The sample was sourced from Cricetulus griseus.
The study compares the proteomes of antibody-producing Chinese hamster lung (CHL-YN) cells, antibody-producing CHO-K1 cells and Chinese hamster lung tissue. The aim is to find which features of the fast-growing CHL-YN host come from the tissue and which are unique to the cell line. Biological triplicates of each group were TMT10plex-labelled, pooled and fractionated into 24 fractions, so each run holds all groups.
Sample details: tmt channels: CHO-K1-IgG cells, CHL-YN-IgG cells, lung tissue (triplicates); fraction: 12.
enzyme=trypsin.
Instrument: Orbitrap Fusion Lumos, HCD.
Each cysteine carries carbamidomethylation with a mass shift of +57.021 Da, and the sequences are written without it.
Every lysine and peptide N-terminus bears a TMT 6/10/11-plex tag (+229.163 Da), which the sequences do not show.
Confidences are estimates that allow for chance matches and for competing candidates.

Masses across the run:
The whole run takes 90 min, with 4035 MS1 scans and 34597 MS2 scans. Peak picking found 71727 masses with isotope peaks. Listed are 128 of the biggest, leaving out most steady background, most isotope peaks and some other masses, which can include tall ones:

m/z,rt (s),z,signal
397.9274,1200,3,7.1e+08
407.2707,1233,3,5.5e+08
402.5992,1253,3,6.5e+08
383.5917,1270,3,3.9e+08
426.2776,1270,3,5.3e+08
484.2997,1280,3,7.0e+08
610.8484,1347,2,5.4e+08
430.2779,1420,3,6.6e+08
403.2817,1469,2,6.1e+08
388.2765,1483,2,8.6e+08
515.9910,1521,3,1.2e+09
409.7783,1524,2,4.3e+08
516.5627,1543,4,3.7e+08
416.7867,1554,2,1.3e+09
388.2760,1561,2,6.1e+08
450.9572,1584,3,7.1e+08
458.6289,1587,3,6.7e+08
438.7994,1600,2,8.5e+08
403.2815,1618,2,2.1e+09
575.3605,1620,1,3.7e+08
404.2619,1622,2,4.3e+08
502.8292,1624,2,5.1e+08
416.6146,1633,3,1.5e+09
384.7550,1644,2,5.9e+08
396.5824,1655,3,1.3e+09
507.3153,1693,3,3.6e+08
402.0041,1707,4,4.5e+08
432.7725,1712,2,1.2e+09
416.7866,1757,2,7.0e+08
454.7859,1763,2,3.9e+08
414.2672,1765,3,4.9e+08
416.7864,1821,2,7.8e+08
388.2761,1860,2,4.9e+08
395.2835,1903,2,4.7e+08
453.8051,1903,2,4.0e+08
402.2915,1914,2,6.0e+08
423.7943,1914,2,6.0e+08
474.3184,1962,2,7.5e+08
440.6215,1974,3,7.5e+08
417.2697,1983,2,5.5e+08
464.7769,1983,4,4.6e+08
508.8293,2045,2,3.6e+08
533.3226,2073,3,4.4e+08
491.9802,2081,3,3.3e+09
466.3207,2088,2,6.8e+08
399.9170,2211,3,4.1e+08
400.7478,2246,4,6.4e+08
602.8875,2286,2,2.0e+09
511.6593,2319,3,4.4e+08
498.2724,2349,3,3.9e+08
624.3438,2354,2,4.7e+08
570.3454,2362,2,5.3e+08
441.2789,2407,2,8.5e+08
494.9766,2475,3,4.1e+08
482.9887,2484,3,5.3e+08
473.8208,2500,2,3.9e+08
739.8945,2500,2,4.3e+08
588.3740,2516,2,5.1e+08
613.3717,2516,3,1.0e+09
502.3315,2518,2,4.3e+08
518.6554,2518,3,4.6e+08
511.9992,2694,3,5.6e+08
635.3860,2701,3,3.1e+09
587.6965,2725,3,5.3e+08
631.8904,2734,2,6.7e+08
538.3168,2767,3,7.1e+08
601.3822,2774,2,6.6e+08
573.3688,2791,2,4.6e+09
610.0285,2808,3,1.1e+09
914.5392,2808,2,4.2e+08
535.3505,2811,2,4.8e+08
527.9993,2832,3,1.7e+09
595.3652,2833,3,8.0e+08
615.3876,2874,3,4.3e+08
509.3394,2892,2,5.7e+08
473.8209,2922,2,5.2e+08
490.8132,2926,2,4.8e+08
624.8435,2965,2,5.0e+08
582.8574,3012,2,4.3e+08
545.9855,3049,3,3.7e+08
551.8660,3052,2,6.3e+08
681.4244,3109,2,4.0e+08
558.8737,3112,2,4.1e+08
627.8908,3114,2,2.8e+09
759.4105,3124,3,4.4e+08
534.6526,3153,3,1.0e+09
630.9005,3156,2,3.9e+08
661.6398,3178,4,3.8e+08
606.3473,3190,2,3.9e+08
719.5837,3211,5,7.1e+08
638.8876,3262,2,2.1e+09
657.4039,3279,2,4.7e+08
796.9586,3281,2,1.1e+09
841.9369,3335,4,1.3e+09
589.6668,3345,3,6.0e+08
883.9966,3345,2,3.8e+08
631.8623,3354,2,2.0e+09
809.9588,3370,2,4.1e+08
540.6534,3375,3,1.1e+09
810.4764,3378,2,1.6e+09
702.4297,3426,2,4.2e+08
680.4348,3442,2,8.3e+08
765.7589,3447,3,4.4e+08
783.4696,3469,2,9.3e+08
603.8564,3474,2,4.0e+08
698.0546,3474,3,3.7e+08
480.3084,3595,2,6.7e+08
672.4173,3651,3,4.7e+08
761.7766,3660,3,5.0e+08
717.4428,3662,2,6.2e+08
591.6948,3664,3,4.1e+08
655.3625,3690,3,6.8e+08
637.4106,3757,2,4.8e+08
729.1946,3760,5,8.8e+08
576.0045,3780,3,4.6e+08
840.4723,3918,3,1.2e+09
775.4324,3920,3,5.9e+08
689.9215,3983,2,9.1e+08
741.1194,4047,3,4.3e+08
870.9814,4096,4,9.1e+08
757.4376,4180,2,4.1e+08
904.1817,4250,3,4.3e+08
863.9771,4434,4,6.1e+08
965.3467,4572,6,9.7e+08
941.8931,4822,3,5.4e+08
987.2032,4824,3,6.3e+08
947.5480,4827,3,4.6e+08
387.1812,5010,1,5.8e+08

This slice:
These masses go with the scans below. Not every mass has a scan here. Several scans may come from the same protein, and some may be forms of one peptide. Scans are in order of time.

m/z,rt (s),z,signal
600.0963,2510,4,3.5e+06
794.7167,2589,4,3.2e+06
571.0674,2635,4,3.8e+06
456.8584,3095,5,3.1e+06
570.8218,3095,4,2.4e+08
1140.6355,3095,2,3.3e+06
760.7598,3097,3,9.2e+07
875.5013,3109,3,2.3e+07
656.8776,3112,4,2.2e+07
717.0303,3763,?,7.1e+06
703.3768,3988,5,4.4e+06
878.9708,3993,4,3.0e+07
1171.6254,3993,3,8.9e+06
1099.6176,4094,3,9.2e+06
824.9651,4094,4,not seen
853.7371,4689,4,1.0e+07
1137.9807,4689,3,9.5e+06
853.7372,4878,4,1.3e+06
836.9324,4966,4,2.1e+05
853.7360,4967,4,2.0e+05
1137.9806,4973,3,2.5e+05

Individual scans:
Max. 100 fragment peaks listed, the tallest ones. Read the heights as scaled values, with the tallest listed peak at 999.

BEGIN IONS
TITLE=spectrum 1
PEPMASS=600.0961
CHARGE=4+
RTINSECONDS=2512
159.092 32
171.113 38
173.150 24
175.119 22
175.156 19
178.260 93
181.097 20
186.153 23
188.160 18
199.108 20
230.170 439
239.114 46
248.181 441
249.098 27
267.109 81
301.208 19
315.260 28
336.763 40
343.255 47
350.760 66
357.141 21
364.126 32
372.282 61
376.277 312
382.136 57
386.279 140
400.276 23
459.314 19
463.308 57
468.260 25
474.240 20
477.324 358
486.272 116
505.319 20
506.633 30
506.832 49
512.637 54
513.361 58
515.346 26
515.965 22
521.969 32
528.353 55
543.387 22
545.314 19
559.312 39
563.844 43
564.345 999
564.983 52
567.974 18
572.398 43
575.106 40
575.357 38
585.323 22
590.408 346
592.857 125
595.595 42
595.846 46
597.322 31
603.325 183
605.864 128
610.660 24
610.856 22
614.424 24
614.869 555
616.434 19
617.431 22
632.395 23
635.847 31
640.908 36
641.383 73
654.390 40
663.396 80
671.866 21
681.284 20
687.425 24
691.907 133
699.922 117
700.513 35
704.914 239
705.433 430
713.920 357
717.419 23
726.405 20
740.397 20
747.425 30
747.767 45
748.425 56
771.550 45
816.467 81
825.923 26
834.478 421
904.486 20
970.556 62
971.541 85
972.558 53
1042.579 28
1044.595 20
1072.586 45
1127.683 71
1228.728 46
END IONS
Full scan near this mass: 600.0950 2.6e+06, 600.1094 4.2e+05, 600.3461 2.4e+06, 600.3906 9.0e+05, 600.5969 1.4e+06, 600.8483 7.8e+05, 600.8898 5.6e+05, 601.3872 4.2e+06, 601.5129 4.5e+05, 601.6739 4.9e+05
Ranked matches:
* LKAPSGDTPTHEDLTK (confidence 99%)
Source protein: Protein 4.1 (Epb41, A0A9J7K2X7)
Peaks accounted for: y(1) at 376.277; y(2) at 477.324; y(3) at 590.408; y(4) at 705.433; y(5) at 834.478; y(6) at 971.541; y(6)^2 at 486.272; y(7) at 1072.586; y(8)^2 at 585.323; y(9)^2 at 635.847; b(1) at 343.255; b(2) at 700.513; b(2)^2 at 350.760; b(3) at 771.550; b(3)^2 at 386.279; b(6)^2 at 506.832; b(7) at 1127.683; b(7)^2 at 564.345; b(8) at 1228.728; b(8)^2 at 614.869; b(9)^2 at 663.396; b(10)^2 at 713.920; b(11)^3 at 521.969; b(12)^3 at 564.983; b(13)^2 at 904.486; b(13)^3 at 603.325; y(2)-18 at 459.314; y(3)-18 at 572.398; y(4)-18 at 687.425; y(5)-18 at 816.467; b(8)-18^2 at 605.864; b(9)-18^2 at 654.390; b(10)-18^2 at 704.914; a(1) at 315.260; precursor-18^4 at 595.595; precursor-17^4 at 595.846; TP-28 internal at 171.113; TP-18 internal at 181.097; TP internal at 199.108; TH internal at 239.114; HE-18 internal at 249.098; HE internal at 267.109; PSGD internal at 357.141; HED-18 internal at 364.126; HED internal at 382.136; cleaved tag at 230.170

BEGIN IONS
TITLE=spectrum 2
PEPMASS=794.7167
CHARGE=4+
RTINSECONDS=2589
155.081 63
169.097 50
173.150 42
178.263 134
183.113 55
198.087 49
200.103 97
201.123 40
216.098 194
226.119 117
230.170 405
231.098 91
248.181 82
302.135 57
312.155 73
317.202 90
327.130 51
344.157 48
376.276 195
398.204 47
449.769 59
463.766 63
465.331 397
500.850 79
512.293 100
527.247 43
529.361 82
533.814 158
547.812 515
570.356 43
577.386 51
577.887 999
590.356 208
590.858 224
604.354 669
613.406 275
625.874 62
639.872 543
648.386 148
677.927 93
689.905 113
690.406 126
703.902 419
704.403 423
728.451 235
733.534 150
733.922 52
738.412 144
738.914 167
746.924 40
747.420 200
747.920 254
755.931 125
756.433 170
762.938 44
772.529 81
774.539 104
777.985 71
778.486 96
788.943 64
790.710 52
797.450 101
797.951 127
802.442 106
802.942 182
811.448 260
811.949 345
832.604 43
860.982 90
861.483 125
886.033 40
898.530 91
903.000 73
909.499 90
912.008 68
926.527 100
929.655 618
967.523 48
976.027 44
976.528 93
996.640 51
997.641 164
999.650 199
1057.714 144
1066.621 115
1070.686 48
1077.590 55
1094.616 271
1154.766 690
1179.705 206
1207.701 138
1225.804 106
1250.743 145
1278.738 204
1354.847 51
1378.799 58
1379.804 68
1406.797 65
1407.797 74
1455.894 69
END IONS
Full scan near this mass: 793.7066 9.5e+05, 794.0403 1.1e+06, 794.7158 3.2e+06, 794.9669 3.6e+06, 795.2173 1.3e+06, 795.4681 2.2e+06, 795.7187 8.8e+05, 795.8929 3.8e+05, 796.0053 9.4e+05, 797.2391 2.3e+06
Ranked matches:
* SPRPTSAPAIAQSQVTEAPGAPVKK (confidence 99%)
Source protein: Protein 4.1 (Epb41, A0A9J7K2X7)
Peaks accounted for: y(1) at 376.276; y(2) at 733.534; y(3) at 832.604; y(4) at 929.655; y(4)^2 at 465.331; y(5)^2 at 500.850; y(6) at 1057.714; y(6)^2 at 529.361; y(7) at 1154.766; y(7)^2 at 577.887; y(8) at 1225.804; y(8)^2 at 613.406; y(9) at 1354.847; y(9)^2 at 677.927; y(10) at 1455.894; y(10)^2 at 728.451; y(11)^2 at 777.985; b(1) at 317.202; b(3) at 570.356; b(7) at 926.527; b(7)^2 at 463.766; b(8)^2 at 512.293; b(9) at 1094.616; b(9)^2 at 547.812; b(10) at 1207.701; b(10)^2 at 604.354; b(11) at 1278.738; b(11)^2 at 639.872; b(12) at 1406.797; b(12)^2 at 703.902; b(13)^2 at 747.420; b(14)^2 at 811.448; b(15)^2 at 860.982; b(17)^2 at 976.027; b(7)-17 at 909.499; b(9)-17 at 1077.590; b(13)-18^2 at 738.412; b(14)-18^2 at 802.442; b(14)-17^2 at 802.942; b(16)-17^2 at 903.000; a(7) at 898.530; a(9) at 1066.621; a(10) at 1179.705; a(11) at 1250.743; a(12) at 1378.799; PG internal at 155.081; AP internal at 169.097; VT-18 internal at 183.113; QS-18 internal at 198.087; AQ internal at 200.103; VT internal at 201.123; QS internal at 216.098; APG internal at 226.119; TE internal at 231.098; TEA internal at 302.135; QSQ internal at 344.157; cleaved tag at 230.170; b(12)^2+i at 704.403; b(13)-18^2+i at 738.914; b(13)^2+i at 747.920; y(11)^2+i at 778.486; b(14)^2+i at 811.949; b(15)^2+i at 861.483; b(17)^2+i at 976.528; a(12)+i at 1379.804; b(12)+i at 1407.797

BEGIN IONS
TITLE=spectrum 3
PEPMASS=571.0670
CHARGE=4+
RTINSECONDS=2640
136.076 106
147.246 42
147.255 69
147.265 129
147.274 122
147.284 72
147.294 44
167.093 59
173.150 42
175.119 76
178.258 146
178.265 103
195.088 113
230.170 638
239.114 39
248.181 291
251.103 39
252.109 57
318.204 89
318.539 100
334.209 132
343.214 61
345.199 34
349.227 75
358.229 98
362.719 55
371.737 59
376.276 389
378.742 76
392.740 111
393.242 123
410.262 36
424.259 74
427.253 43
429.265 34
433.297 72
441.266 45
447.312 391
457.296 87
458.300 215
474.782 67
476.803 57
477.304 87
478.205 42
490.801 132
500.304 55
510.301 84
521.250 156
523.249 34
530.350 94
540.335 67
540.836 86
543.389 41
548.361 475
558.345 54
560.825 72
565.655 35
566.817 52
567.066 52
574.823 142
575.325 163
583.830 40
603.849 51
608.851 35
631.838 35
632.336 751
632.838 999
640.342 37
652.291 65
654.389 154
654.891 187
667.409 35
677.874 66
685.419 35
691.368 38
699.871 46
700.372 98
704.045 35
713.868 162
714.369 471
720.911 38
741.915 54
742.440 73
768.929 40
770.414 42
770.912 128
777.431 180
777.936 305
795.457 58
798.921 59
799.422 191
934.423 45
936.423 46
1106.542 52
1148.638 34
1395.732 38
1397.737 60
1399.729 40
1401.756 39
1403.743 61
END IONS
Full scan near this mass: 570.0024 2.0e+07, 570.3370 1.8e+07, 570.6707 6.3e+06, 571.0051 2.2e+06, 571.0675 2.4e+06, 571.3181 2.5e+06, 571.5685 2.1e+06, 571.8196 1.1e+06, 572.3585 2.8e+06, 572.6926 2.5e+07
Ranked matches:
* MKETAEN[Deamidated]YLGHTAK (confidence 98%)
Source protein: Stress-70 protein, mitochondrial (HSPA9, O35501)
Peaks accounted for: y(1) at 376.276; y(2) at 447.312; y(3) at 548.361; y(4) at 685.419; y(4)^2 at 343.214; y(5) at 742.440; y(9)^2 at 631.838; b(3)^2 at 424.259; b(4)^2 at 474.782; b(5)^2 at 510.301; b(6) at 1148.638; b(6)^2 at 574.823; b(7)^2 at 632.336; b(8)^2 at 713.868; b(9)^2 at 770.414; b(10)^2 at 798.921; y(3)-18 at 530.350; y(4)-18 at 667.409; y(4)-18^2 at 334.209; y(5)-18^2 at 362.719; imm Y at 136.076; cleaved tag at 230.170; b(6)^2+i at 575.325; b(7)^2+i at 632.838

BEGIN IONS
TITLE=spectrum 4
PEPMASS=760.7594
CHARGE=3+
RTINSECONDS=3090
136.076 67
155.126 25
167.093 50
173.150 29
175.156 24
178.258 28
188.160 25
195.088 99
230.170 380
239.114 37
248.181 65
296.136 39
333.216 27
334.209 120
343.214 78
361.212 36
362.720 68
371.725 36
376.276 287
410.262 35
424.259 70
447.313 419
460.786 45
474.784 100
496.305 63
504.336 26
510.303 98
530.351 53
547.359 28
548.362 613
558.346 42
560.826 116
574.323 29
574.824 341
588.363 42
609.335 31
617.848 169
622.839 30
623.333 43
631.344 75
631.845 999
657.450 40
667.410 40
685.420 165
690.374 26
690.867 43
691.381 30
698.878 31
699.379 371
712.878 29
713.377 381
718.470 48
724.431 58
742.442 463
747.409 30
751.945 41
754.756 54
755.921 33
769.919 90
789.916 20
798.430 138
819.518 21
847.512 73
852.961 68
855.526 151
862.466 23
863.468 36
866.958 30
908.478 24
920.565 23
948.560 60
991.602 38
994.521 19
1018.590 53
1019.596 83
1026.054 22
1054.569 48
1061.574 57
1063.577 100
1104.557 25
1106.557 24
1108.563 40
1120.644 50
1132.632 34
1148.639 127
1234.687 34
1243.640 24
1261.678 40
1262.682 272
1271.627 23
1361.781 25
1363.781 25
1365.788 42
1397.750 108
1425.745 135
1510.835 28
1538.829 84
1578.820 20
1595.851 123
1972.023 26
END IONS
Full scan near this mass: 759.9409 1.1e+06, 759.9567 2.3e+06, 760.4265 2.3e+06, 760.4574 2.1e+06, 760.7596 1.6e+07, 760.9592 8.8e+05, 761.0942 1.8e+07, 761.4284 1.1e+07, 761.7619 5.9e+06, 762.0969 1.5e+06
Against scan 3, this peptide measures about 0.98 Da lighter. Shared peaks include that scan's b(6), b(6)^2, y(1), y(2), y(3), y(4), y(4)^2 and y(5). Shifted by that mass, divided by the ion's charge: that scan's b(7)^2 to 631.845, b(8)^2 to 713.377, b(9)^2 to 769.919, b(10)^2 to 798.430, y(9)^2 to 631.344.
Ranked matches:
* MKETAENYLGHTAK (confidence 99%)
Source protein: Stress-70 protein, mitochondrial (HSPA9, O35501)
Peaks accounted for: y(1) at 376.276; y(2) at 447.313; y(3) at 548.362; y(4) at 685.420; y(4)^2 at 343.214; y(5) at 742.442; y(5)^2 at 371.725; y(6) at 855.526; y(7) at 1018.590; y(8) at 1132.632; y(9) at 1261.678; y(9)^2 at 631.344; b(1) at 361.212; b(2) at 718.470; b(3) at 847.512; b(3)^2 at 424.259; b(4) at 948.560; b(4)^2 at 474.784; b(5) at 1019.596; b(5)^2 at 510.303; b(6) at 1148.639; b(6)^2 at 574.824; b(7) at 1262.682; b(7)^2 at 631.845; b(8) at 1425.745; b(8)^2 at 713.377; b(9) at 1538.829; b(9)^2 at 769.919; b(10) at 1595.851; b(10)^2 at 798.430; b(11)^2 at 866.958; y(3)-18 at 530.351; y(4)-18 at 667.410; y(4)-18^2 at 334.209; y(5)-18 at 724.431; y(5)-18^2 at 362.720; b(7)-18^2 at 622.839; b(7)-17^2 at 623.333; b(10)-17 at 1578.820; b(10)-17^2 at 789.916; b(12)-18^2 at 908.478; a(1) at 333.216; a(3) at 819.518; a(4) at 920.565; a(5) at 991.602; a(6) at 1120.644; a(7) at 1234.687; a(8) at 1397.750; a(9) at 1510.835; precursor-18^3 at 754.756; GH-28 internal at 167.093; GH internal at 195.088; HT internal at 239.114; GHT internal at 296.136; imm Y at 136.076; cleaved tag at 230.170

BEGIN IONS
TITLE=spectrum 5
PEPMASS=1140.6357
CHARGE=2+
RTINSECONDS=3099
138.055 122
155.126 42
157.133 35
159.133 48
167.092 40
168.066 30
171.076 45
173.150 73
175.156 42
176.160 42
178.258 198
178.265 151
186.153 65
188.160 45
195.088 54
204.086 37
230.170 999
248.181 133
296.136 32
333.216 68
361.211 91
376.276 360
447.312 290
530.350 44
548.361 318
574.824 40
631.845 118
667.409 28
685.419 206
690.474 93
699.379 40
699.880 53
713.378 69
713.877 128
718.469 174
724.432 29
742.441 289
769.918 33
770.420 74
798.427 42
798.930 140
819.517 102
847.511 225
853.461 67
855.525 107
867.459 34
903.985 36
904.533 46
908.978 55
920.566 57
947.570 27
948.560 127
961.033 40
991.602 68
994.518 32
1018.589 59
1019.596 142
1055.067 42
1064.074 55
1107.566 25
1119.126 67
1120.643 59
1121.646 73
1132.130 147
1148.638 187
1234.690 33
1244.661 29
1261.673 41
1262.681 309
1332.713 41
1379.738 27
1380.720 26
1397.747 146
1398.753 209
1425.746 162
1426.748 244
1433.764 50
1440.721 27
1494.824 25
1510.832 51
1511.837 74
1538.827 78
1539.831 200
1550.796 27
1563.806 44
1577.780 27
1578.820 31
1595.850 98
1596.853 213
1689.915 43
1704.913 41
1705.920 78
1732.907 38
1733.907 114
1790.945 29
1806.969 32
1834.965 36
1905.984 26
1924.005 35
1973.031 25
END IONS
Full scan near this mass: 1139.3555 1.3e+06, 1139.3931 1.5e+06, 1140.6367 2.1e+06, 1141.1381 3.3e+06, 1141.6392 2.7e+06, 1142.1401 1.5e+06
Same neutral mass as scan 4, at another charge and at about the same time. Shared peaks include that scan's y(1), y(2), y(3), y(4), y(5), y(6), y(7) and y(9).
Ranked matches:
* MKETAENYLGHTAK (confidence 99%)
Source protein: Stress-70 protein, mitochondrial (HSPA9, O35501)
Peaks accounted for: y(1) at 376.276; y(2) at 447.312; y(3) at 548.361; y(4) at 685.419; y(5) at 742.441; y(6) at 855.525; y(7) at 1018.589; y(9) at 1261.673; y(10) at 1332.713; y(11) at 1433.764; b(1) at 361.211; b(2) at 718.469; b(3) at 847.511; b(4) at 948.560; b(5) at 1019.596; b(6) at 1148.638; b(7) at 1262.681; b(7)^2 at 631.845; b(8) at 1425.746; b(8)^2 at 713.378; b(9) at 1538.827; b(9)^2 at 769.918; b(10) at 1595.850; b(10)^2 at 798.427; b(11) at 1732.907; y(3)-18 at 530.350; y(4)-18 at 667.409; y(5)-18 at 724.432; b(7)-18 at 1244.661; b(10)-17 at 1578.820; b(12)-17^2 at 908.978; a(1) at 333.216; a(2) at 690.474; a(3) at 819.517; a(4) at 920.566; a(5) at 991.602; a(6) at 1120.643; a(7) at 1234.690; a(8) at 1397.747; a(9) at 1510.832; a(11) at 1704.913; precursor-17^2 at 1132.130; GH-28 internal at 167.092; GH internal at 195.088; GHT internal at 296.136; cleaved tag at 230.170; a(6)+i at 1121.646; a(8)+i at 1398.753; b(8)+i at 1426.748; a(9)+i at 1511.837; a(11)+i at 1705.920

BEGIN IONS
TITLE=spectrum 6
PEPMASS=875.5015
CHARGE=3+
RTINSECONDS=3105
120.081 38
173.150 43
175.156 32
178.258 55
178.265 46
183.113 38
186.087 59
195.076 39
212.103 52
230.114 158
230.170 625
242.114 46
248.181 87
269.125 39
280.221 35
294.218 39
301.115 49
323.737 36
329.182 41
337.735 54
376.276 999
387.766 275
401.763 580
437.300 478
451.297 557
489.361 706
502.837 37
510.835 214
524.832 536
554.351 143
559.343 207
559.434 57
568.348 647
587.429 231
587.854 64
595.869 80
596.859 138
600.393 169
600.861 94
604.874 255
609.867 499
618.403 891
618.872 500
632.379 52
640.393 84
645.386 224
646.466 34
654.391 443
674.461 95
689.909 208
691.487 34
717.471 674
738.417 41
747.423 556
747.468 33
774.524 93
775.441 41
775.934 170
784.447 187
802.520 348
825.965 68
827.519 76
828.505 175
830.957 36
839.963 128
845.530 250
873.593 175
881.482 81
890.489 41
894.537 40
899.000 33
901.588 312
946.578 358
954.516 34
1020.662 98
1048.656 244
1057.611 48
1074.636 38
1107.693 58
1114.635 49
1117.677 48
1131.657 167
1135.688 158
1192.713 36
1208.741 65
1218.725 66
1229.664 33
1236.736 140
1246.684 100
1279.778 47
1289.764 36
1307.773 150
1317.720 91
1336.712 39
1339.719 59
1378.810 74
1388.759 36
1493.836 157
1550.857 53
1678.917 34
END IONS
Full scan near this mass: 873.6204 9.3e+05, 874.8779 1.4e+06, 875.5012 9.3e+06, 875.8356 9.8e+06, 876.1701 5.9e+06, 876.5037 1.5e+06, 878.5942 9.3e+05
Ranked matches:
* KSQVFSTAADGQTQVEIK (confidence 99%)
Source protein: Stress-70 protein, mitochondrial (HSPA9, O35501)
Peaks accounted for: y(1) at 376.276; y(2) at 489.361; y(3) at 618.403; y(4) at 717.471; y(5) at 845.530; y(6) at 946.578; y(7) at 1074.636; y(8) at 1131.657; y(9) at 1246.684; y(10) at 1317.720; y(11) at 1388.759; b(1) at 587.429; b(1)^2 at 294.218; b(2) at 674.461; b(2)^2 at 337.735; b(3) at 802.520; b(3)^2 at 401.763; b(4) at 901.588; b(4)^2 at 451.297; b(5) at 1048.656; b(5)^2 at 524.832; b(6) at 1135.688; b(6)^2 at 568.348; b(7) at 1236.736; b(7)^2 at 618.872; b(8) at 1307.773; b(8)^2 at 654.391; b(9) at 1378.810; b(9)^2 at 689.909; b(10) at 1493.836; b(10)^2 at 747.423; b(11) at 1550.857; b(11)^2 at 775.934; b(12) at 1678.917; b(12)^2 at 839.963; b(13)^2 at 890.489; b(14)^2 at 954.516; y(3)-18 at 600.393; y(5)-18 at 827.519; y(5)-17 at 828.505; y(7)-17 at 1057.611; y(8)-17 at 1114.635; y(9)-17 at 1229.664; b(6)-18 at 1117.677; b(6)-18^2 at 559.343; b(7)-18 at 1218.725; b(7)-18^2 at 609.867; b(8)-18 at 1289.764; b(8)-18^2 at 645.386; b(10)-18^2 at 738.417; b(12)-18^2 at 830.957; b(13)-18^2 at 881.482; a(1) at 559.434; a(2) at 646.466; a(3) at 774.524; a(4) at 873.593; a(5) at 1020.662; a(6) at 1107.693; a(7) at 1208.741; a(8) at 1279.778; GQ internal at 186.087; QT-18 internal at 212.103; QT internal at 230.114; DGQ internal at 301.115; TQV internal at 329.182; imm F at 120.081; cleaved tag at 230.170

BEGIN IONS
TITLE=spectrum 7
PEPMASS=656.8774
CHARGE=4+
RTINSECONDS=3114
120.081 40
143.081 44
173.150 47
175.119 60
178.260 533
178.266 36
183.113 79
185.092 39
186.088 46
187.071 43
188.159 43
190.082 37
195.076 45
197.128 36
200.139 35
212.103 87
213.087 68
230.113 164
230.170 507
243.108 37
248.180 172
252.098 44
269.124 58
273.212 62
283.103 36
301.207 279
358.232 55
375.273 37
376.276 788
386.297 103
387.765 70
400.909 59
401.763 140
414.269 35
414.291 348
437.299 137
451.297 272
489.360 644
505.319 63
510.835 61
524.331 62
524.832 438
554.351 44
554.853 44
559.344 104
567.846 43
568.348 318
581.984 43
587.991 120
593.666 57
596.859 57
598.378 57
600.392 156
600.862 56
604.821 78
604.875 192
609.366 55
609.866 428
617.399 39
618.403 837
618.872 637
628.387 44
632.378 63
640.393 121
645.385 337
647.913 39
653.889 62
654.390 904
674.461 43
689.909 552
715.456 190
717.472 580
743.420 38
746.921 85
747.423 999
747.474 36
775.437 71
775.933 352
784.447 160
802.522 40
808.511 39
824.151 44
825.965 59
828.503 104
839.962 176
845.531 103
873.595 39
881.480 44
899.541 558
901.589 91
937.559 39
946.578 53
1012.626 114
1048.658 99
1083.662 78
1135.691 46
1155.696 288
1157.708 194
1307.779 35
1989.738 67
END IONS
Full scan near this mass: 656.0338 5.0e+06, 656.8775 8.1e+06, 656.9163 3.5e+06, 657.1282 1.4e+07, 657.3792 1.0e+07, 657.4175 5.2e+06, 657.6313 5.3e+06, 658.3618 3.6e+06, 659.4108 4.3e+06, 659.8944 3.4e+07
The same neutral mass as scan 6, in a different charge state and at about the same time. Shared peaks include that scan's b(11)^2, b(12)^2, y(1), y(2), y(3), y(4), y(5) and y(6).
Ranked matches:
* KSQVFSTAADGQTQVEIK (confidence 99%)
Source protein: Stress-70 protein, mitochondrial (HSPA9, O35501)
Peaks accounted for: y(1) at 376.276; y(2) at 489.360; y(3) at 618.403; y(4) at 717.472; y(5) at 845.531; y(6) at 946.578; b(2) at 674.461; b(3) at 802.522; b(3)^2 at 401.763; b(4) at 901.589; b(4)^2 at 451.297; b(5) at 1048.658; b(5)^2 at 524.832; b(6) at 1135.691; b(6)^2 at 568.348; b(7)^2 at 618.872; b(8) at 1307.779; b(8)^2 at 654.390; b(9)^2 at 689.909; b(10)^2 at 747.423; b(11)^2 at 775.933; b(12)^2 at 839.962; y(3)-18 at 600.392; y(5)-17 at 828.503; b(6)-18^2 at 559.344; b(7)-18^2 at 609.866; b(8)-18^2 at 645.385; b(13)-18^2 at 881.480; a(4) at 873.595; AA internal at 143.081; GQ internal at 186.088; AD internal at 187.071; QT-18 internal at 212.103; QT internal at 230.113; imm F at 120.081; cleaved tag at 230.170
Probable co-eluting peptide: ALPSPIEK, 2+, precursor 656.92. Ions: b(2) at 414.291; y(2) at 505.319; b(4) at 598.378; y(4) at 715.456; b(6) at 808.511; y(6) at 899.541; b(7) at 937.559; y(7) at 1012.626

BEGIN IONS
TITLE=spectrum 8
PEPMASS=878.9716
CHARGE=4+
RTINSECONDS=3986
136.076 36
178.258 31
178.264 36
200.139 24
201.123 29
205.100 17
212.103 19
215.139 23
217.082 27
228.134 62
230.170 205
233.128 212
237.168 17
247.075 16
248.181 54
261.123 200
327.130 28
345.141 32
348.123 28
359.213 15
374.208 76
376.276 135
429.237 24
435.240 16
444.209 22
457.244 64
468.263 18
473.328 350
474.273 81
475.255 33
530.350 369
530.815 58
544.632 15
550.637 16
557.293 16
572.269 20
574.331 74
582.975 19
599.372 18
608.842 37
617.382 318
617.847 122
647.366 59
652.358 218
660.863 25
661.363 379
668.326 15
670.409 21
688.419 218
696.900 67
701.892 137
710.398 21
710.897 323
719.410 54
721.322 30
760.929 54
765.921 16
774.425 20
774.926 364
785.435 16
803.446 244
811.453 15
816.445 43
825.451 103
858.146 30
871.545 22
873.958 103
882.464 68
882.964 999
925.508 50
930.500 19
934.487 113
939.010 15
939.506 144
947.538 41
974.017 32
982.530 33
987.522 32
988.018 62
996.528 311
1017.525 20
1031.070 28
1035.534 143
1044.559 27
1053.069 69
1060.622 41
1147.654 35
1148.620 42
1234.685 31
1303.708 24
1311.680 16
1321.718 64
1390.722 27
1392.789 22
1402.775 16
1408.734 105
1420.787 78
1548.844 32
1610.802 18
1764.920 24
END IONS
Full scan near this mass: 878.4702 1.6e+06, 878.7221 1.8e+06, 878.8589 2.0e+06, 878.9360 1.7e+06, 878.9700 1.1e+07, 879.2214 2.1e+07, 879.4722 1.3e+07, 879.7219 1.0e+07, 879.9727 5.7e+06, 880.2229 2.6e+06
Ranked matches:
* AKCELSSSVQTDINLPYLTMDASGPK (confidence 99%)
Source protein: Stress-70 protein, mitochondrial (HSPA9, O35501)
Peaks accounted for: y(1) at 376.276; y(2) at 473.328; y(2)^2 at 237.168; y(3) at 530.350; y(4) at 617.382; y(5) at 688.419; y(6) at 803.446; y(7) at 934.487; y(8) at 1035.534; y(9) at 1148.620; y(10) at 1311.680; y(11) at 1408.734; b(4) at 947.538; b(4)^2 at 474.273; b(5) at 1060.622; b(5)^2 at 530.815; b(6) at 1147.654; b(6)^2 at 574.331; b(7) at 1234.685; b(7)^2 at 617.847; b(8) at 1321.718; b(8)^2 at 661.363; b(9) at 1420.787; b(9)^2 at 710.897; b(10) at 1548.844; b(10)^2 at 774.926; b(11)^2 at 825.451; b(12) at 1764.920; b(12)^2 at 882.964; b(13)^2 at 939.506; b(14)^2 at 996.528; b(15)^2 at 1053.069; y(4)-18 at 599.372; y(5)-18 at 670.409; y(6)-18 at 785.435; y(8)-18 at 1017.525; y(11)-18 at 1390.722; y(16)-18^2 at 974.017; b(7)-18^2 at 608.842; b(8)-18 at 1303.708; b(8)-18^2 at 652.358; b(9)-18 at 1402.775; b(9)-18^2 at 701.892; b(10)-18^2 at 765.921; b(11)-18^2 at 816.445; b(12)-18^2 at 873.958; b(14)-18^2 at 987.522; b(14)-17^2 at 988.018; b(15)-17^2 at 1044.559; a(9) at 1392.789; VQ-28 internal at 200.139; LS internal at 201.123; LT internal at 215.139; TD internal at 217.082; VQ internal at 228.134; PY-28 internal at 233.128; MD internal at 247.075; PY internal at 261.123; QTD-18 internal at 327.130; QTD internal at 345.141; TMD internal at 348.123; LPY internal at 374.208; VQTD internal at 444.209; PYLT internal at 475.255; PYLTMD internal at 721.322; imm Y at 136.076; cleaved tag at 230.170

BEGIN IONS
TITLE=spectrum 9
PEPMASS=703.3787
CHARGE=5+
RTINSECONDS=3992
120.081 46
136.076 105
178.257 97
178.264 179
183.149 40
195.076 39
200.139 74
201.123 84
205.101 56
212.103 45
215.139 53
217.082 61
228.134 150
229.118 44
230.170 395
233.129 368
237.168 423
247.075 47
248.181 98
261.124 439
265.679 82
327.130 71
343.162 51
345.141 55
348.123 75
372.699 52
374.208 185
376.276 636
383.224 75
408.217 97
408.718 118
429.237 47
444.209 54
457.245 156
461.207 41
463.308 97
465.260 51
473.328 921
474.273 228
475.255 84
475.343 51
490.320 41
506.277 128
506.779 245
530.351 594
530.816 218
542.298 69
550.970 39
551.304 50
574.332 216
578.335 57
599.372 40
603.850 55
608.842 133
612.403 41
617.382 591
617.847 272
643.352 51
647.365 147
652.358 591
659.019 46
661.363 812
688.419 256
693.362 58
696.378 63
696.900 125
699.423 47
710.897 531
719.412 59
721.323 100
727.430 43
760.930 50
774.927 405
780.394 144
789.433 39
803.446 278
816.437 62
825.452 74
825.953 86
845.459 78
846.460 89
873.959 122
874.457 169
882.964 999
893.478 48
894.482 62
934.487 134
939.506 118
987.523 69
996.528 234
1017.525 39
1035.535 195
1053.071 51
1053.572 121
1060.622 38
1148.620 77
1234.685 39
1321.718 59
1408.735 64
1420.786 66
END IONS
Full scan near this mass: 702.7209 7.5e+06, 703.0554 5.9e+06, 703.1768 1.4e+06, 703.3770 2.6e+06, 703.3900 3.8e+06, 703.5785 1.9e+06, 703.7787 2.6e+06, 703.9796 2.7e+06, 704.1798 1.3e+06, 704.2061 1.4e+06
Same neutral mass as scan 8, at another charge and at about the same time. Recurring here: scan 8's y(3), y(4), y(5), y(6), y(7), y(8), y(9) and y(11).
Ranked matches:
* AKCELSSSVQTDINLPYLTMDASGPK (confidence 99%)
Source protein: Stress-70 protein, mitochondrial (HSPA9, O35501)
Peaks accounted for: y(1) at 376.276; y(2) at 473.328; y(2)^2 at 237.168; y(3) at 530.351; y(3)^2 at 265.679; y(4) at 617.382; y(5) at 688.419; y(6) at 803.446; y(7) at 934.487; y(8) at 1035.535; y(9) at 1148.620; y(11) at 1408.735; b(4)^2 at 474.273; b(5) at 1060.622; b(5)^2 at 530.816; b(6)^2 at 574.332; b(7) at 1234.685; b(7)^2 at 617.847; b(8) at 1321.718; b(8)^2 at 661.363; b(9) at 1420.786; b(9)^2 at 710.897; b(10)^2 at 774.927; b(11)^2 at 825.452; b(12)^2 at 882.964; b(13)^2 at 939.506; b(14)^2 at 996.528; b(15)^2 at 1053.071; y(4)-18 at 599.372; y(8)-18 at 1017.525; b(7)-18^2 at 608.842; b(8)-18^2 at 652.358; b(12)-18^2 at 873.959; b(12)-17^2 at 874.457; b(14)-18^2 at 987.523; VQ-28 internal at 200.139; LS internal at 201.123; LT internal at 215.139; TD internal at 217.082; VQ internal at 228.134; DI internal at 229.118; PY-28 internal at 233.129; MD internal at 247.075; PY internal at 261.124; QTD-18 internal at 327.130; DIN internal at 343.162; QTD internal at 345.141; TMD internal at 348.123; LPY internal at 374.208; VQTD internal at 444.209; LTMD internal at 461.207; PYLT internal at 475.255; PYLTMD internal at 721.323; imm Y at 136.076; cleaved tag at 230.170; b(11)^2+i at 825.953; b(15)^2+i at 1053.572
Probable co-eluting peptide: FHTEALTALLSDDSK, 3+, precursor 702.72. Ions: y(2) at 463.308; y(3) at 578.335; y(4) at 693.362; y(5) at 780.394; y(6) at 893.478

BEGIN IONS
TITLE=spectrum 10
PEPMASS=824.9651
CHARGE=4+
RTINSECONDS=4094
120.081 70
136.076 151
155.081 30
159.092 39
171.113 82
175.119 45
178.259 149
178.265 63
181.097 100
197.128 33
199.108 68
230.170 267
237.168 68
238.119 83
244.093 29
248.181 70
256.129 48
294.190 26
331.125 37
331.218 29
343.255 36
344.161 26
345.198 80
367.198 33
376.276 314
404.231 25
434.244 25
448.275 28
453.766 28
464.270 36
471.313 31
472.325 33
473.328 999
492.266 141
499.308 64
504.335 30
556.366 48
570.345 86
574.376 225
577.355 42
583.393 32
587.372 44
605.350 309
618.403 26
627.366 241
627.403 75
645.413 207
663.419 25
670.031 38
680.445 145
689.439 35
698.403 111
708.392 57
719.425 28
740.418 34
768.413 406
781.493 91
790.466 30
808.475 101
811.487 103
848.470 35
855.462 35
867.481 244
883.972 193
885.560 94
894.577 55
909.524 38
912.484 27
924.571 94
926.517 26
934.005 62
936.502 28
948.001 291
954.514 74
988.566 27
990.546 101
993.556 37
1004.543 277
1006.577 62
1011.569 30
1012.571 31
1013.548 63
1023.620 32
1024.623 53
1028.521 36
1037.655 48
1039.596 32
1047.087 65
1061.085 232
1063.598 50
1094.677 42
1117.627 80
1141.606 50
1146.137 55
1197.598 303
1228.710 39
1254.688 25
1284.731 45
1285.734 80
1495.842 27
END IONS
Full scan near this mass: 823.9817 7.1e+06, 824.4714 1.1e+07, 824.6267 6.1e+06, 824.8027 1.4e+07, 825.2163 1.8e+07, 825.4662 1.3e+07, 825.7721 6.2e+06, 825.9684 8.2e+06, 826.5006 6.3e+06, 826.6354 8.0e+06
Ranked matches:
* DFIYVSQDPKDQLLLGPTYATPK (confidence 99%)
Source protein: Trifunctional enzyme subunit beta, mitochondrial (Hadhb, A0A8C2MCX5)
Peaks accounted for: y(1) at 376.276; y(2) at 473.328; y(2)^2 at 237.168; y(3) at 574.376; y(4) at 645.413; y(5) at 808.475; y(6) at 909.524; y(7) at 1006.577; y(8) at 1063.598; b(1) at 345.198; b(2) at 492.266; b(3) at 605.350; b(4) at 768.413; b(5) at 867.481; b(6) at 954.514; b(8) at 1197.598; b(11)^2 at 883.972; b(12)^2 at 948.001; b(13)^2 at 1004.543; b(14)^2 at 1061.085; b(15)^2 at 1117.627; b(16)^2 at 1146.137; y(3)-18 at 556.366; y(4)-18 at 627.403; y(5)-18 at 790.466; y(7)-18 at 988.566; b(6)-18 at 936.502; a(2) at 464.270; a(3) at 577.355; a(4) at 740.418; a(6) at 926.517; GP internal at 155.081; LG internal at 171.113; PT-18 internal at 181.097; PT internal at 199.108; GPT-18 internal at 238.119; QD internal at 244.093; GPT internal at 256.129; SQD internal at 331.125; DPK internal at 570.345; QDPK internal at 698.403; PKDQL internal at 811.487; PKDQLL internal at 924.571; imm F at 120.081; imm Y at 136.076; cleaved tag at 230.170

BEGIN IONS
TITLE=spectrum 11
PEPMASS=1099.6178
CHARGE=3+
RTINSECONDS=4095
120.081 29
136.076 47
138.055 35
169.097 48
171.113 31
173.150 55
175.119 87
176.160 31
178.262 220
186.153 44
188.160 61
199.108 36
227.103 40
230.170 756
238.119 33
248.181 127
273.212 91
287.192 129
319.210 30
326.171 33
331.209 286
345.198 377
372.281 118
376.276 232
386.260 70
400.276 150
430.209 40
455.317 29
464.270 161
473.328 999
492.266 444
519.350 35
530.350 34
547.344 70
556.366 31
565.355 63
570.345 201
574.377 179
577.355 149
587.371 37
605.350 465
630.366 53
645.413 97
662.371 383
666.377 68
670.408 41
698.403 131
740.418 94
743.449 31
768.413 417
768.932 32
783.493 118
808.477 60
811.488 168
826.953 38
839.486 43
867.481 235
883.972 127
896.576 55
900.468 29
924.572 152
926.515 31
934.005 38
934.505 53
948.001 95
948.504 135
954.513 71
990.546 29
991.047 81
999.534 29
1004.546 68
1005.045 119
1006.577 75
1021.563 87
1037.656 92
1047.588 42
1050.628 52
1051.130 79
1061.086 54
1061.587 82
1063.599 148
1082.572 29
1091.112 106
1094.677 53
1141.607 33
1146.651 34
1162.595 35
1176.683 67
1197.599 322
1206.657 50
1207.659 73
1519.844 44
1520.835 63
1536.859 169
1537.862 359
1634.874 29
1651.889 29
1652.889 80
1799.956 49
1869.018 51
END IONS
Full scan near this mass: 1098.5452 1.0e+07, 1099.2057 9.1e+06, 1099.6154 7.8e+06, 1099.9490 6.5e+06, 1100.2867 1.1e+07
The same neutral mass as scan 10, in a different charge state and at about the same time. Recurring here: scan 10's b(14)^2, y(1), y(2), y(3), y(4), y(5), y(7) and y(8).
Ranked matches:
* DFIYVSQDPKDQLLLGPTYATPK (confidence 99%)
Source protein: Trifunctional enzyme subunit beta, mitochondrial (Hadhb, A0A8C2MCX5)
Peaks accounted for: y(1) at 376.276; y(2) at 473.328; y(3) at 574.377; y(4) at 645.413; y(5) at 808.477; y(7) at 1006.577; y(8) at 1063.599; y(9) at 1176.683; y(15)^2 at 1050.628; b(1) at 345.198; b(2) at 492.266; b(3) at 605.350; b(4) at 768.413; b(5) at 867.481; b(6) at 954.513; b(7) at 1082.572; b(8) at 1197.599; b(11)^2 at 883.972; b(12)^2 at 948.001; b(13)^2 at 1004.546; b(14)^2 at 1061.086; y(2)-18 at 455.317; y(3)-18 at 556.366; b(10)-17 at 1634.874; a(2) at 464.270; a(3) at 577.355; a(4) at 740.418; a(5) at 839.486; a(6) at 926.515; LG internal at 171.113; PT internal at 199.108; DPK internal at 570.345; QDPK internal at 698.403; PKDQL internal at 811.488; PKDQLL internal at 924.572; imm F at 120.081; imm Y at 136.076; cleaved tag at 230.170; b(12)^2+i at 948.504; b(13)^2+i at 1005.045; y(15)^2+i at 1051.130; b(14)^2+i at 1061.587

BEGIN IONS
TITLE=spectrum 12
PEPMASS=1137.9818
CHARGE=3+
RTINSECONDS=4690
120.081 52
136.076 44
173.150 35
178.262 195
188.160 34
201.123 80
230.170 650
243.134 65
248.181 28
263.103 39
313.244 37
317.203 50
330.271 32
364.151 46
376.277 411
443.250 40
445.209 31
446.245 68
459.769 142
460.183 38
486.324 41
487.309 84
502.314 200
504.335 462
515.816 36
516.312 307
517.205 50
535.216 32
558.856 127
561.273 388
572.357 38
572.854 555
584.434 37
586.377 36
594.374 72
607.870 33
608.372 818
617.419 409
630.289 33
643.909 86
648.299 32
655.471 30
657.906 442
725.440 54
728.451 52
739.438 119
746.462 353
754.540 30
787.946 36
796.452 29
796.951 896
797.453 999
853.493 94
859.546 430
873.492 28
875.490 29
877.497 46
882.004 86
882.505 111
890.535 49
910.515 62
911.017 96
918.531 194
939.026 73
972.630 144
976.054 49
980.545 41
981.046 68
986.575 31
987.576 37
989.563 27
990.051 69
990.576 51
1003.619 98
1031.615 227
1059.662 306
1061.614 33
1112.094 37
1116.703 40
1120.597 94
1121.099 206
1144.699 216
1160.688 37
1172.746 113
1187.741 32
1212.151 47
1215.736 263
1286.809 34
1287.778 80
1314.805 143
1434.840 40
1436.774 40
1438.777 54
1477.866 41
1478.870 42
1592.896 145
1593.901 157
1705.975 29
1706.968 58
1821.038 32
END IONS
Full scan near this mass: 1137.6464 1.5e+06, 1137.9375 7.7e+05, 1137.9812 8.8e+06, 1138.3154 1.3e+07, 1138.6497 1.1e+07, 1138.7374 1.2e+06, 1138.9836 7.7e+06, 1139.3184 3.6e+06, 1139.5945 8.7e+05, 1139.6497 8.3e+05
Ranked matches:
* SEDKIIAVYDLGGGTFDISILEIQK (confidence 99%)
Source protein: Stress-70 protein, mitochondrial (HSPA9, O35501)
Peaks accounted for: y(1) at 376.277; y(2) at 504.335; y(3) at 617.419; y(4) at 746.462; y(5) at 859.546; y(6) at 972.630; y(7) at 1059.662; y(8) at 1172.746; y(9) at 1287.778; y(10) at 1434.840; y(14) at 1706.968; y(23)^3 at 989.563; b(1) at 317.203; b(2) at 446.245; b(3) at 561.273; b(4) at 918.531; b(4)^2 at 459.769; b(5) at 1031.615; b(5)^2 at 516.312; b(6) at 1144.699; b(6)^2 at 572.854; b(7) at 1215.736; b(7)^2 at 608.372; b(8) at 1314.805; b(8)^2 at 657.906; b(9) at 1477.866; b(9)^2 at 739.438; b(10) at 1592.896; b(10)^2 at 796.951; b(11) at 1705.975; b(11)^2 at 853.493; b(12)^2 at 882.004; b(13)^2 at 910.515; b(14)^2 at 939.026; b(17)^2 at 1120.597; y(2)-18 at 486.324; y(2)-17 at 487.309; y(4)-18 at 728.451; b(10)-18^2 at 787.946; b(12)-17^2 at 873.492; b(15)-18^2 at 980.545; b(17)-17^2 at 1112.094; b(19)-17^2 at 1212.151; a(4) at 890.535; a(5) at 1003.619; a(6) at 1116.703; a(7) at 1187.741; a(8) at 1286.809; IS internal at 201.123; LE internal at 243.134; FD internal at 263.103; TFD internal at 364.151; SILE internal at 443.250; KII internal at 584.434; DKI internal at 586.377; KIIA internal at 655.471; imm F at 120.081; imm Y at 136.076; cleaved tag at 230.170; b(10)^2+i at 797.453; b(12)^2+i at 882.505; b(13)^2+i at 911.017; b(15)-18^2+i at 981.046; b(17)^2+i at 1121.099; b(9)+i at 1478.870; b(10)+i at 1593.901

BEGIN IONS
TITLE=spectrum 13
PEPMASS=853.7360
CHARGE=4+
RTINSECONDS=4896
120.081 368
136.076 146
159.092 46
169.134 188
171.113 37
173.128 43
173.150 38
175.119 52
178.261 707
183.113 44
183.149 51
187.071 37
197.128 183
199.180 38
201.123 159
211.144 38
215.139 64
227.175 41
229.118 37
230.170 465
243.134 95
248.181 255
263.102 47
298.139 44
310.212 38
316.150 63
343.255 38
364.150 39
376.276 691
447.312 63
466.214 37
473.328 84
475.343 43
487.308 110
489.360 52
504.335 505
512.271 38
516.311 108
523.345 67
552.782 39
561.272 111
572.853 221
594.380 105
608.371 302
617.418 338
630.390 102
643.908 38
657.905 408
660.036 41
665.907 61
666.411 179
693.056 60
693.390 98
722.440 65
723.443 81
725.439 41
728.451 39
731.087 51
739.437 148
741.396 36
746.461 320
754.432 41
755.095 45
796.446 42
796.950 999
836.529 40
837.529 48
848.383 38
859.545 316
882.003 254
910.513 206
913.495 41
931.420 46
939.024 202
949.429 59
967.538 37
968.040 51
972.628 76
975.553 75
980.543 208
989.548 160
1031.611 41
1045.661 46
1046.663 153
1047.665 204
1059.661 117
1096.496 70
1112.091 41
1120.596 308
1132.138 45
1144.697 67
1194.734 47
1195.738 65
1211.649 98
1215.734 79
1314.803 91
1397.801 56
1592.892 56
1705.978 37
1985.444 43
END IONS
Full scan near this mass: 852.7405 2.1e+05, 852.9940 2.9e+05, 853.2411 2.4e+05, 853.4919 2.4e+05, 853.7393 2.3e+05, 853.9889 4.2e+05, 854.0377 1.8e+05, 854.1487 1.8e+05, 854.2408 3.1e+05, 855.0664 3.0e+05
The same neutral mass as scan 12, in a different charge state, but 3 min later. Shared peaks include that scan's b(17)^2, y(1), y(2), y(3), y(4), y(5), y(6) and y(7).
Ranked matches:
* SEDKIIAVYDLGGGTFDISILEIQK (confidence 99%)
Source protein: Stress-70 protein, mitochondrial (HSPA9, O35501)
Peaks accounted for: y(1) at 376.276; y(2) at 504.335; y(3) at 617.418; y(4) at 746.461; y(5) at 859.545; y(6) at 972.628; y(7) at 1059.661; y(16)^2 at 968.040; b(3) at 561.272; b(5) at 1031.611; b(5)^2 at 516.311; b(6) at 1144.697; b(6)^2 at 572.853; b(7) at 1215.734; b(7)^2 at 608.371; b(8) at 1314.803; b(8)^2 at 657.905; b(9)^2 at 739.437; b(10) at 1592.892; b(10)^2 at 796.950; b(11) at 1705.978; b(12)^2 at 882.003; b(13)^2 at 910.513; b(14)^2 at 939.024; b(15)^2 at 989.548; b(17)^2 at 1120.596; y(2)-17 at 487.308; y(4)-18 at 728.451; b(15)-18^2 at 980.543; b(17)-17^2 at 1112.091; b(19)-18^2 at 1211.649; AV internal at 171.113; IS-28 internal at 173.128; IS-18 internal at 183.113; II-28 internal at 199.180; IS internal at 201.123; LE-28 internal at 215.139; II internal at 227.175; DL internal at 229.118; LE internal at 243.134; FD internal at 263.102; DIS-18 internal at 298.139; DIS internal at 316.150; TFD internal at 364.150; imm F at 120.081; imm Y at 136.076; cleaved tag at 230.170

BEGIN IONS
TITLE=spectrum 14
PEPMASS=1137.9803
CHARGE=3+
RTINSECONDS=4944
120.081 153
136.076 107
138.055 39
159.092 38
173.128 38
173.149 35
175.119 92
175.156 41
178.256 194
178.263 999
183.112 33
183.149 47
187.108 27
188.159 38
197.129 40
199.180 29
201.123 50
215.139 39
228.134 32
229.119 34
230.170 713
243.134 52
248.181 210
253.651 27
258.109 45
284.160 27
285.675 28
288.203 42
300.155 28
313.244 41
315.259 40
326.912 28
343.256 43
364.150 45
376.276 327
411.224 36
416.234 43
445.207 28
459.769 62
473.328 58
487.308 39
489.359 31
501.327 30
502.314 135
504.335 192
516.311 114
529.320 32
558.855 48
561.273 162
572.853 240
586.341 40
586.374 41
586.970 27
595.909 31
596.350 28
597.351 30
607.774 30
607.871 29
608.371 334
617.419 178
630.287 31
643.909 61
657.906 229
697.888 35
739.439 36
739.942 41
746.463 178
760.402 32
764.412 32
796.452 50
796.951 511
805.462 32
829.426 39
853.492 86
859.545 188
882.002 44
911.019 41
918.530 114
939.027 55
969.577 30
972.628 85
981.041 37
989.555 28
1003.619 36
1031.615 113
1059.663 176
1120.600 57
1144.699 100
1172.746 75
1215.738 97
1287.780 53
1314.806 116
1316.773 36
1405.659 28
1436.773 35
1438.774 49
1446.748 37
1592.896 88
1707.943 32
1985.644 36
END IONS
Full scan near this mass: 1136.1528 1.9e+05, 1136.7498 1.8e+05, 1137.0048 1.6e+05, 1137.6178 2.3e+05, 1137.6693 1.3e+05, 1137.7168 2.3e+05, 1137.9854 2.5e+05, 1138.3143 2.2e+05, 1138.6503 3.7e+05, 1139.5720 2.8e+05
The same neutral mass as scan 13, at another charge. The peaks in common include scan 13's b(17)^2, y(1), y(2), y(3), y(4), y(5), y(6) and y(7).
Ranked matches:
* SEDKIIAVYDLGGGTFDISILEIQK (confidence 99%)
Source protein: Stress-70 protein, mitochondrial (HSPA9, O35501)
Peaks accounted for: y(1) at 376.276; y(2) at 504.335; y(3) at 617.419; y(4) at 746.463; y(5) at 859.545; y(6) at 972.628; y(7) at 1059.663; y(8) at 1172.746; y(9) at 1287.780; b(3) at 561.273; b(4) at 918.530; b(4)^2 at 459.769; b(5) at 1031.615; b(5)^2 at 516.311; b(6) at 1144.699; b(6)^2 at 572.853; b(7) at 1215.738; b(7)^2 at 608.371; b(8) at 1314.806; b(8)^2 at 657.906; b(9)^2 at 739.439; b(10) at 1592.896; b(10)^2 at 796.951; b(11)^2 at 853.492; b(12)^2 at 882.002; b(14)^2 at 939.027; b(15)^2 at 989.555; b(17)^2 at 1120.600; y(2)-17 at 487.308; b(15)-17^2 at 981.041; a(5) at 1003.619; IS-28 internal at 173.128; IS-18 internal at 183.112; IS internal at 201.123; LE-28 internal at 215.139; LGG internal at 228.134; DL internal at 229.119; LE internal at 243.134; TFD internal at 364.150; DKI internal at 586.374; imm F at 120.081; imm Y at 136.076; cleaved tag at 230.170; b(9)^2+i at 739.942

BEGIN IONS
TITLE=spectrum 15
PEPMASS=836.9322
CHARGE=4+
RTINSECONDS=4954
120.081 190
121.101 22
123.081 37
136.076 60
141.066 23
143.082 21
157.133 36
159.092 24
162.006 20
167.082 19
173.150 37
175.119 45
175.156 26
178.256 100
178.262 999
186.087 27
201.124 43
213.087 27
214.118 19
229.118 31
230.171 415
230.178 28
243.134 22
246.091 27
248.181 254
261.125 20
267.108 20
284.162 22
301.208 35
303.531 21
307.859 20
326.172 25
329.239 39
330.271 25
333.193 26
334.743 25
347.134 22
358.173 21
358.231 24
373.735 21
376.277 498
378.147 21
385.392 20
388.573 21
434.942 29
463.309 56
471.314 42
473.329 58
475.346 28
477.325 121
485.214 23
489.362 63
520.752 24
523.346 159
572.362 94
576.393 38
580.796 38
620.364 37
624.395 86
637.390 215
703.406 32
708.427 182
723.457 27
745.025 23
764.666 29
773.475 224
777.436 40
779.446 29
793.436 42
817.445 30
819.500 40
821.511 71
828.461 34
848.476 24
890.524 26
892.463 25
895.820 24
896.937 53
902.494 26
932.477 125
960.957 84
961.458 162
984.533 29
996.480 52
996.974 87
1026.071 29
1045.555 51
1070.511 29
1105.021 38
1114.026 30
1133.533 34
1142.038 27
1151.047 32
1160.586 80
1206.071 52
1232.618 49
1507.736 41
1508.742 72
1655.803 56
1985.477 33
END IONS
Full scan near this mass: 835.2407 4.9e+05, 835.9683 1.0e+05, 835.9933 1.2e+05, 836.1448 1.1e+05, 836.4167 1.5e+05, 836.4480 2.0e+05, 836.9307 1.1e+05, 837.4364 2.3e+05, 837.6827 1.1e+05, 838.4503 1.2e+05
Ranked matches:
* AGLTMNDIDAFEFHEAFSGQILANFK (confidence 99%)
Source protein: Trifunctional enzyme subunit beta, mitochondrial (Hadhb, A0A8C2MCX5)
Peaks accounted for: y(1) at 376.277; y(2) at 523.346; y(3) at 637.390; y(4) at 708.427; y(5) at 821.511; y(12)^2 at 777.436; b(1) at 301.208; b(2) at 358.231; b(3) at 471.314; b(4) at 572.362; b(5) at 703.406; b(6) at 817.445; b(7) at 932.477; b(8) at 1045.555; b(9) at 1160.586; b(12) at 1507.736; b(15)^2 at 960.957; b(16)^2 at 996.480; b(19)^2 at 1142.038; b(20)^2 at 1206.071; y(3)-17 at 620.364; b(18)-17^2 at 1105.021; b(19)-17^2 at 1133.533; FHEA internal at 485.214; imm F at 120.081; cleaved tag at 230.171; b(15)^2+i at 961.458; b(16)^2+i at 996.974; b(12)+i at 1508.742

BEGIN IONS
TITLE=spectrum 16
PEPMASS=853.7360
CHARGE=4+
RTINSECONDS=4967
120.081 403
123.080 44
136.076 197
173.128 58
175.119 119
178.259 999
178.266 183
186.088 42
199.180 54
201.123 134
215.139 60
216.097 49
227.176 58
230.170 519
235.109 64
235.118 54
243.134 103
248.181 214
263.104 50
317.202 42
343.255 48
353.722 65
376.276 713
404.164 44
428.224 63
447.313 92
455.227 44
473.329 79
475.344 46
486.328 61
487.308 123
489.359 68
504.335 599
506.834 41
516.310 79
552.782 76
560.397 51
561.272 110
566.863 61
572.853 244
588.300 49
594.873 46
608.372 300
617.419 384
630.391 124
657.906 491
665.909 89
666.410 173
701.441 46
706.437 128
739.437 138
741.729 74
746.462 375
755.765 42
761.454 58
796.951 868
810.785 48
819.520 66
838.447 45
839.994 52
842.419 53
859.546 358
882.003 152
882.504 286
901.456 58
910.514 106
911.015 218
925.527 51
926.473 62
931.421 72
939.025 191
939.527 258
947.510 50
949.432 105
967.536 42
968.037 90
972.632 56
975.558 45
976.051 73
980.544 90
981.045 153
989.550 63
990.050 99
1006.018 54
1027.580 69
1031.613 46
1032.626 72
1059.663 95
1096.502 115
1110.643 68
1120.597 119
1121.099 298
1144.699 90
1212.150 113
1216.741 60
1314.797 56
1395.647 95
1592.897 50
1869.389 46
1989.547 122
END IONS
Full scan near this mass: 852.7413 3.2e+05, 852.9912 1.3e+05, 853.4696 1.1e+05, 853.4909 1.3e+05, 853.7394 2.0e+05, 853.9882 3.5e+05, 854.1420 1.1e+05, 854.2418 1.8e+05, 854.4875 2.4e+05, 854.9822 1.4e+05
Same precursor as scan 13. Shared peaks include that scan's y(1), y(2), y(3), y(4), y(5), y(6), y(7) and y(16)^2.
Ranked matches:
* SEDKIIAVYDLGGGTFDISILEIQK (confidence 99%)
Source protein: Stress-70 protein, mitochondrial (HSPA9, O35501)
Peaks accounted for: y(1) at 376.276; y(2) at 504.335; y(3) at 617.419; y(4) at 746.462; y(5) at 859.546; y(6) at 972.632; y(7) at 1059.663; y(16)^2 at 968.037; b(1) at 317.202; b(3) at 561.272; b(5) at 1031.613; b(5)^2 at 516.310; b(6) at 1144.699; b(6)^2 at 572.853; b(7)^2 at 608.372; b(8) at 1314.797; b(8)^2 at 657.906; b(9)^2 at 739.437; b(10) at 1592.897; b(10)^2 at 796.951; b(12)^2 at 882.003; b(13)^2 at 910.514; b(14)^2 at 939.025; b(15)^2 at 989.550; b(17)^2 at 1120.597; y(2)-18 at 486.328; y(2)-17 at 487.308; b(15)-18^2 at 980.544; b(15)-17^2 at 981.045; b(19)-17^2 at 1212.150; IS-28 internal at 173.128; II-28 internal at 199.180; IS internal at 201.123; LE-28 internal at 215.139; GGT internal at 216.097; II internal at 227.176; FD-28 internal at 235.109; LE internal at 243.134; FD internal at 263.104; imm F at 120.081; imm Y at 136.076; cleaved tag at 230.170; b(12)^2+i at 882.504; b(13)^2+i at 911.015; b(14)^2+i at 939.527; b(15)^2+i at 990.050; b(17)^2+i at 1121.099

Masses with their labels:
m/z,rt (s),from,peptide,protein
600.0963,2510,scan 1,LKAPSGDTPTHEDLTK,Epb41
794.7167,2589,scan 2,SPRPTSAPAIAQSQVTEAPGAPVKK,Epb41
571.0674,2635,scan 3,MKETAEN[Deamidated]YLGHTAK,HSPA9
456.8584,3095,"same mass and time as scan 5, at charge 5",MKETAENYLGHTAK,HSPA9
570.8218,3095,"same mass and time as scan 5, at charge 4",MKETAENYLGHTAK,HSPA9
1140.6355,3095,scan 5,MKETAENYLGHTAK,HSPA9
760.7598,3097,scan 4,MKETAENYLGHTAK,HSPA9
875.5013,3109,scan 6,KSQVFSTAADGQTQVEIK,HSPA9
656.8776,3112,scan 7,KSQVFSTAADGQTQVEIK,HSPA9
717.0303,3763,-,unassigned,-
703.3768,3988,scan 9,AKCELSSSVQTDINLPYLTMDASGPK,HSPA9
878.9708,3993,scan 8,AKCELSSSVQTDINLPYLTMDASGPK,HSPA9
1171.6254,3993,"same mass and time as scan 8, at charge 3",AKCELSSSVQTDINLPYLTMDASGPK,HSPA9
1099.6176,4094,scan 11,DFIYVSQDPKDQLLLGPTYATPK,Hadhb
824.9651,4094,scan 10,DFIYVSQDPKDQLLLGPTYATPK,Hadhb
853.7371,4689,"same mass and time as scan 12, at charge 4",SEDKIIAVYDLGGGTFDISILEIQK,HSPA9
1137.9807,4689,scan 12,SEDKIIAVYDLGGGTFDISILEIQK,HSPA9
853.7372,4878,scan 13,SEDKIIAVYDLGGGTFDISILEIQK,HSPA9
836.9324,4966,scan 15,AGLTMNDIDAFEFHEAFSGQILANFK,Hadhb
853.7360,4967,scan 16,SEDKIIAVYDLGGGTFDISILEIQK,HSPA9
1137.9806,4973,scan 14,SEDKIIAVYDLGGGTFDISILEIQK,HSPA9

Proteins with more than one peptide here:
- Scans 1 and 2: 2 peptides of Protein 4.1 (Epb41, A0A9J7K2X7). These scans cover residues 54-69 and 555-579 of its 971 residues.
- Scans 3, 4, 5, 6, 7, 8, 9, 12, 13, 14 and 16: 4 peptides of Stress-70 protein, mitochondrial (HSPA9, O35501). These scans cover residues 174-187, 235-259, 315-340 and 468-485 of its 679 residues.
- Scans 10, 11 and 15: 2 peptides of Trifunctional enzyme subunit beta, mitochondrial (Hadhb, A0A8C2MCX5). These scans cover residues 340-362 and 367-392 of its 475 residues.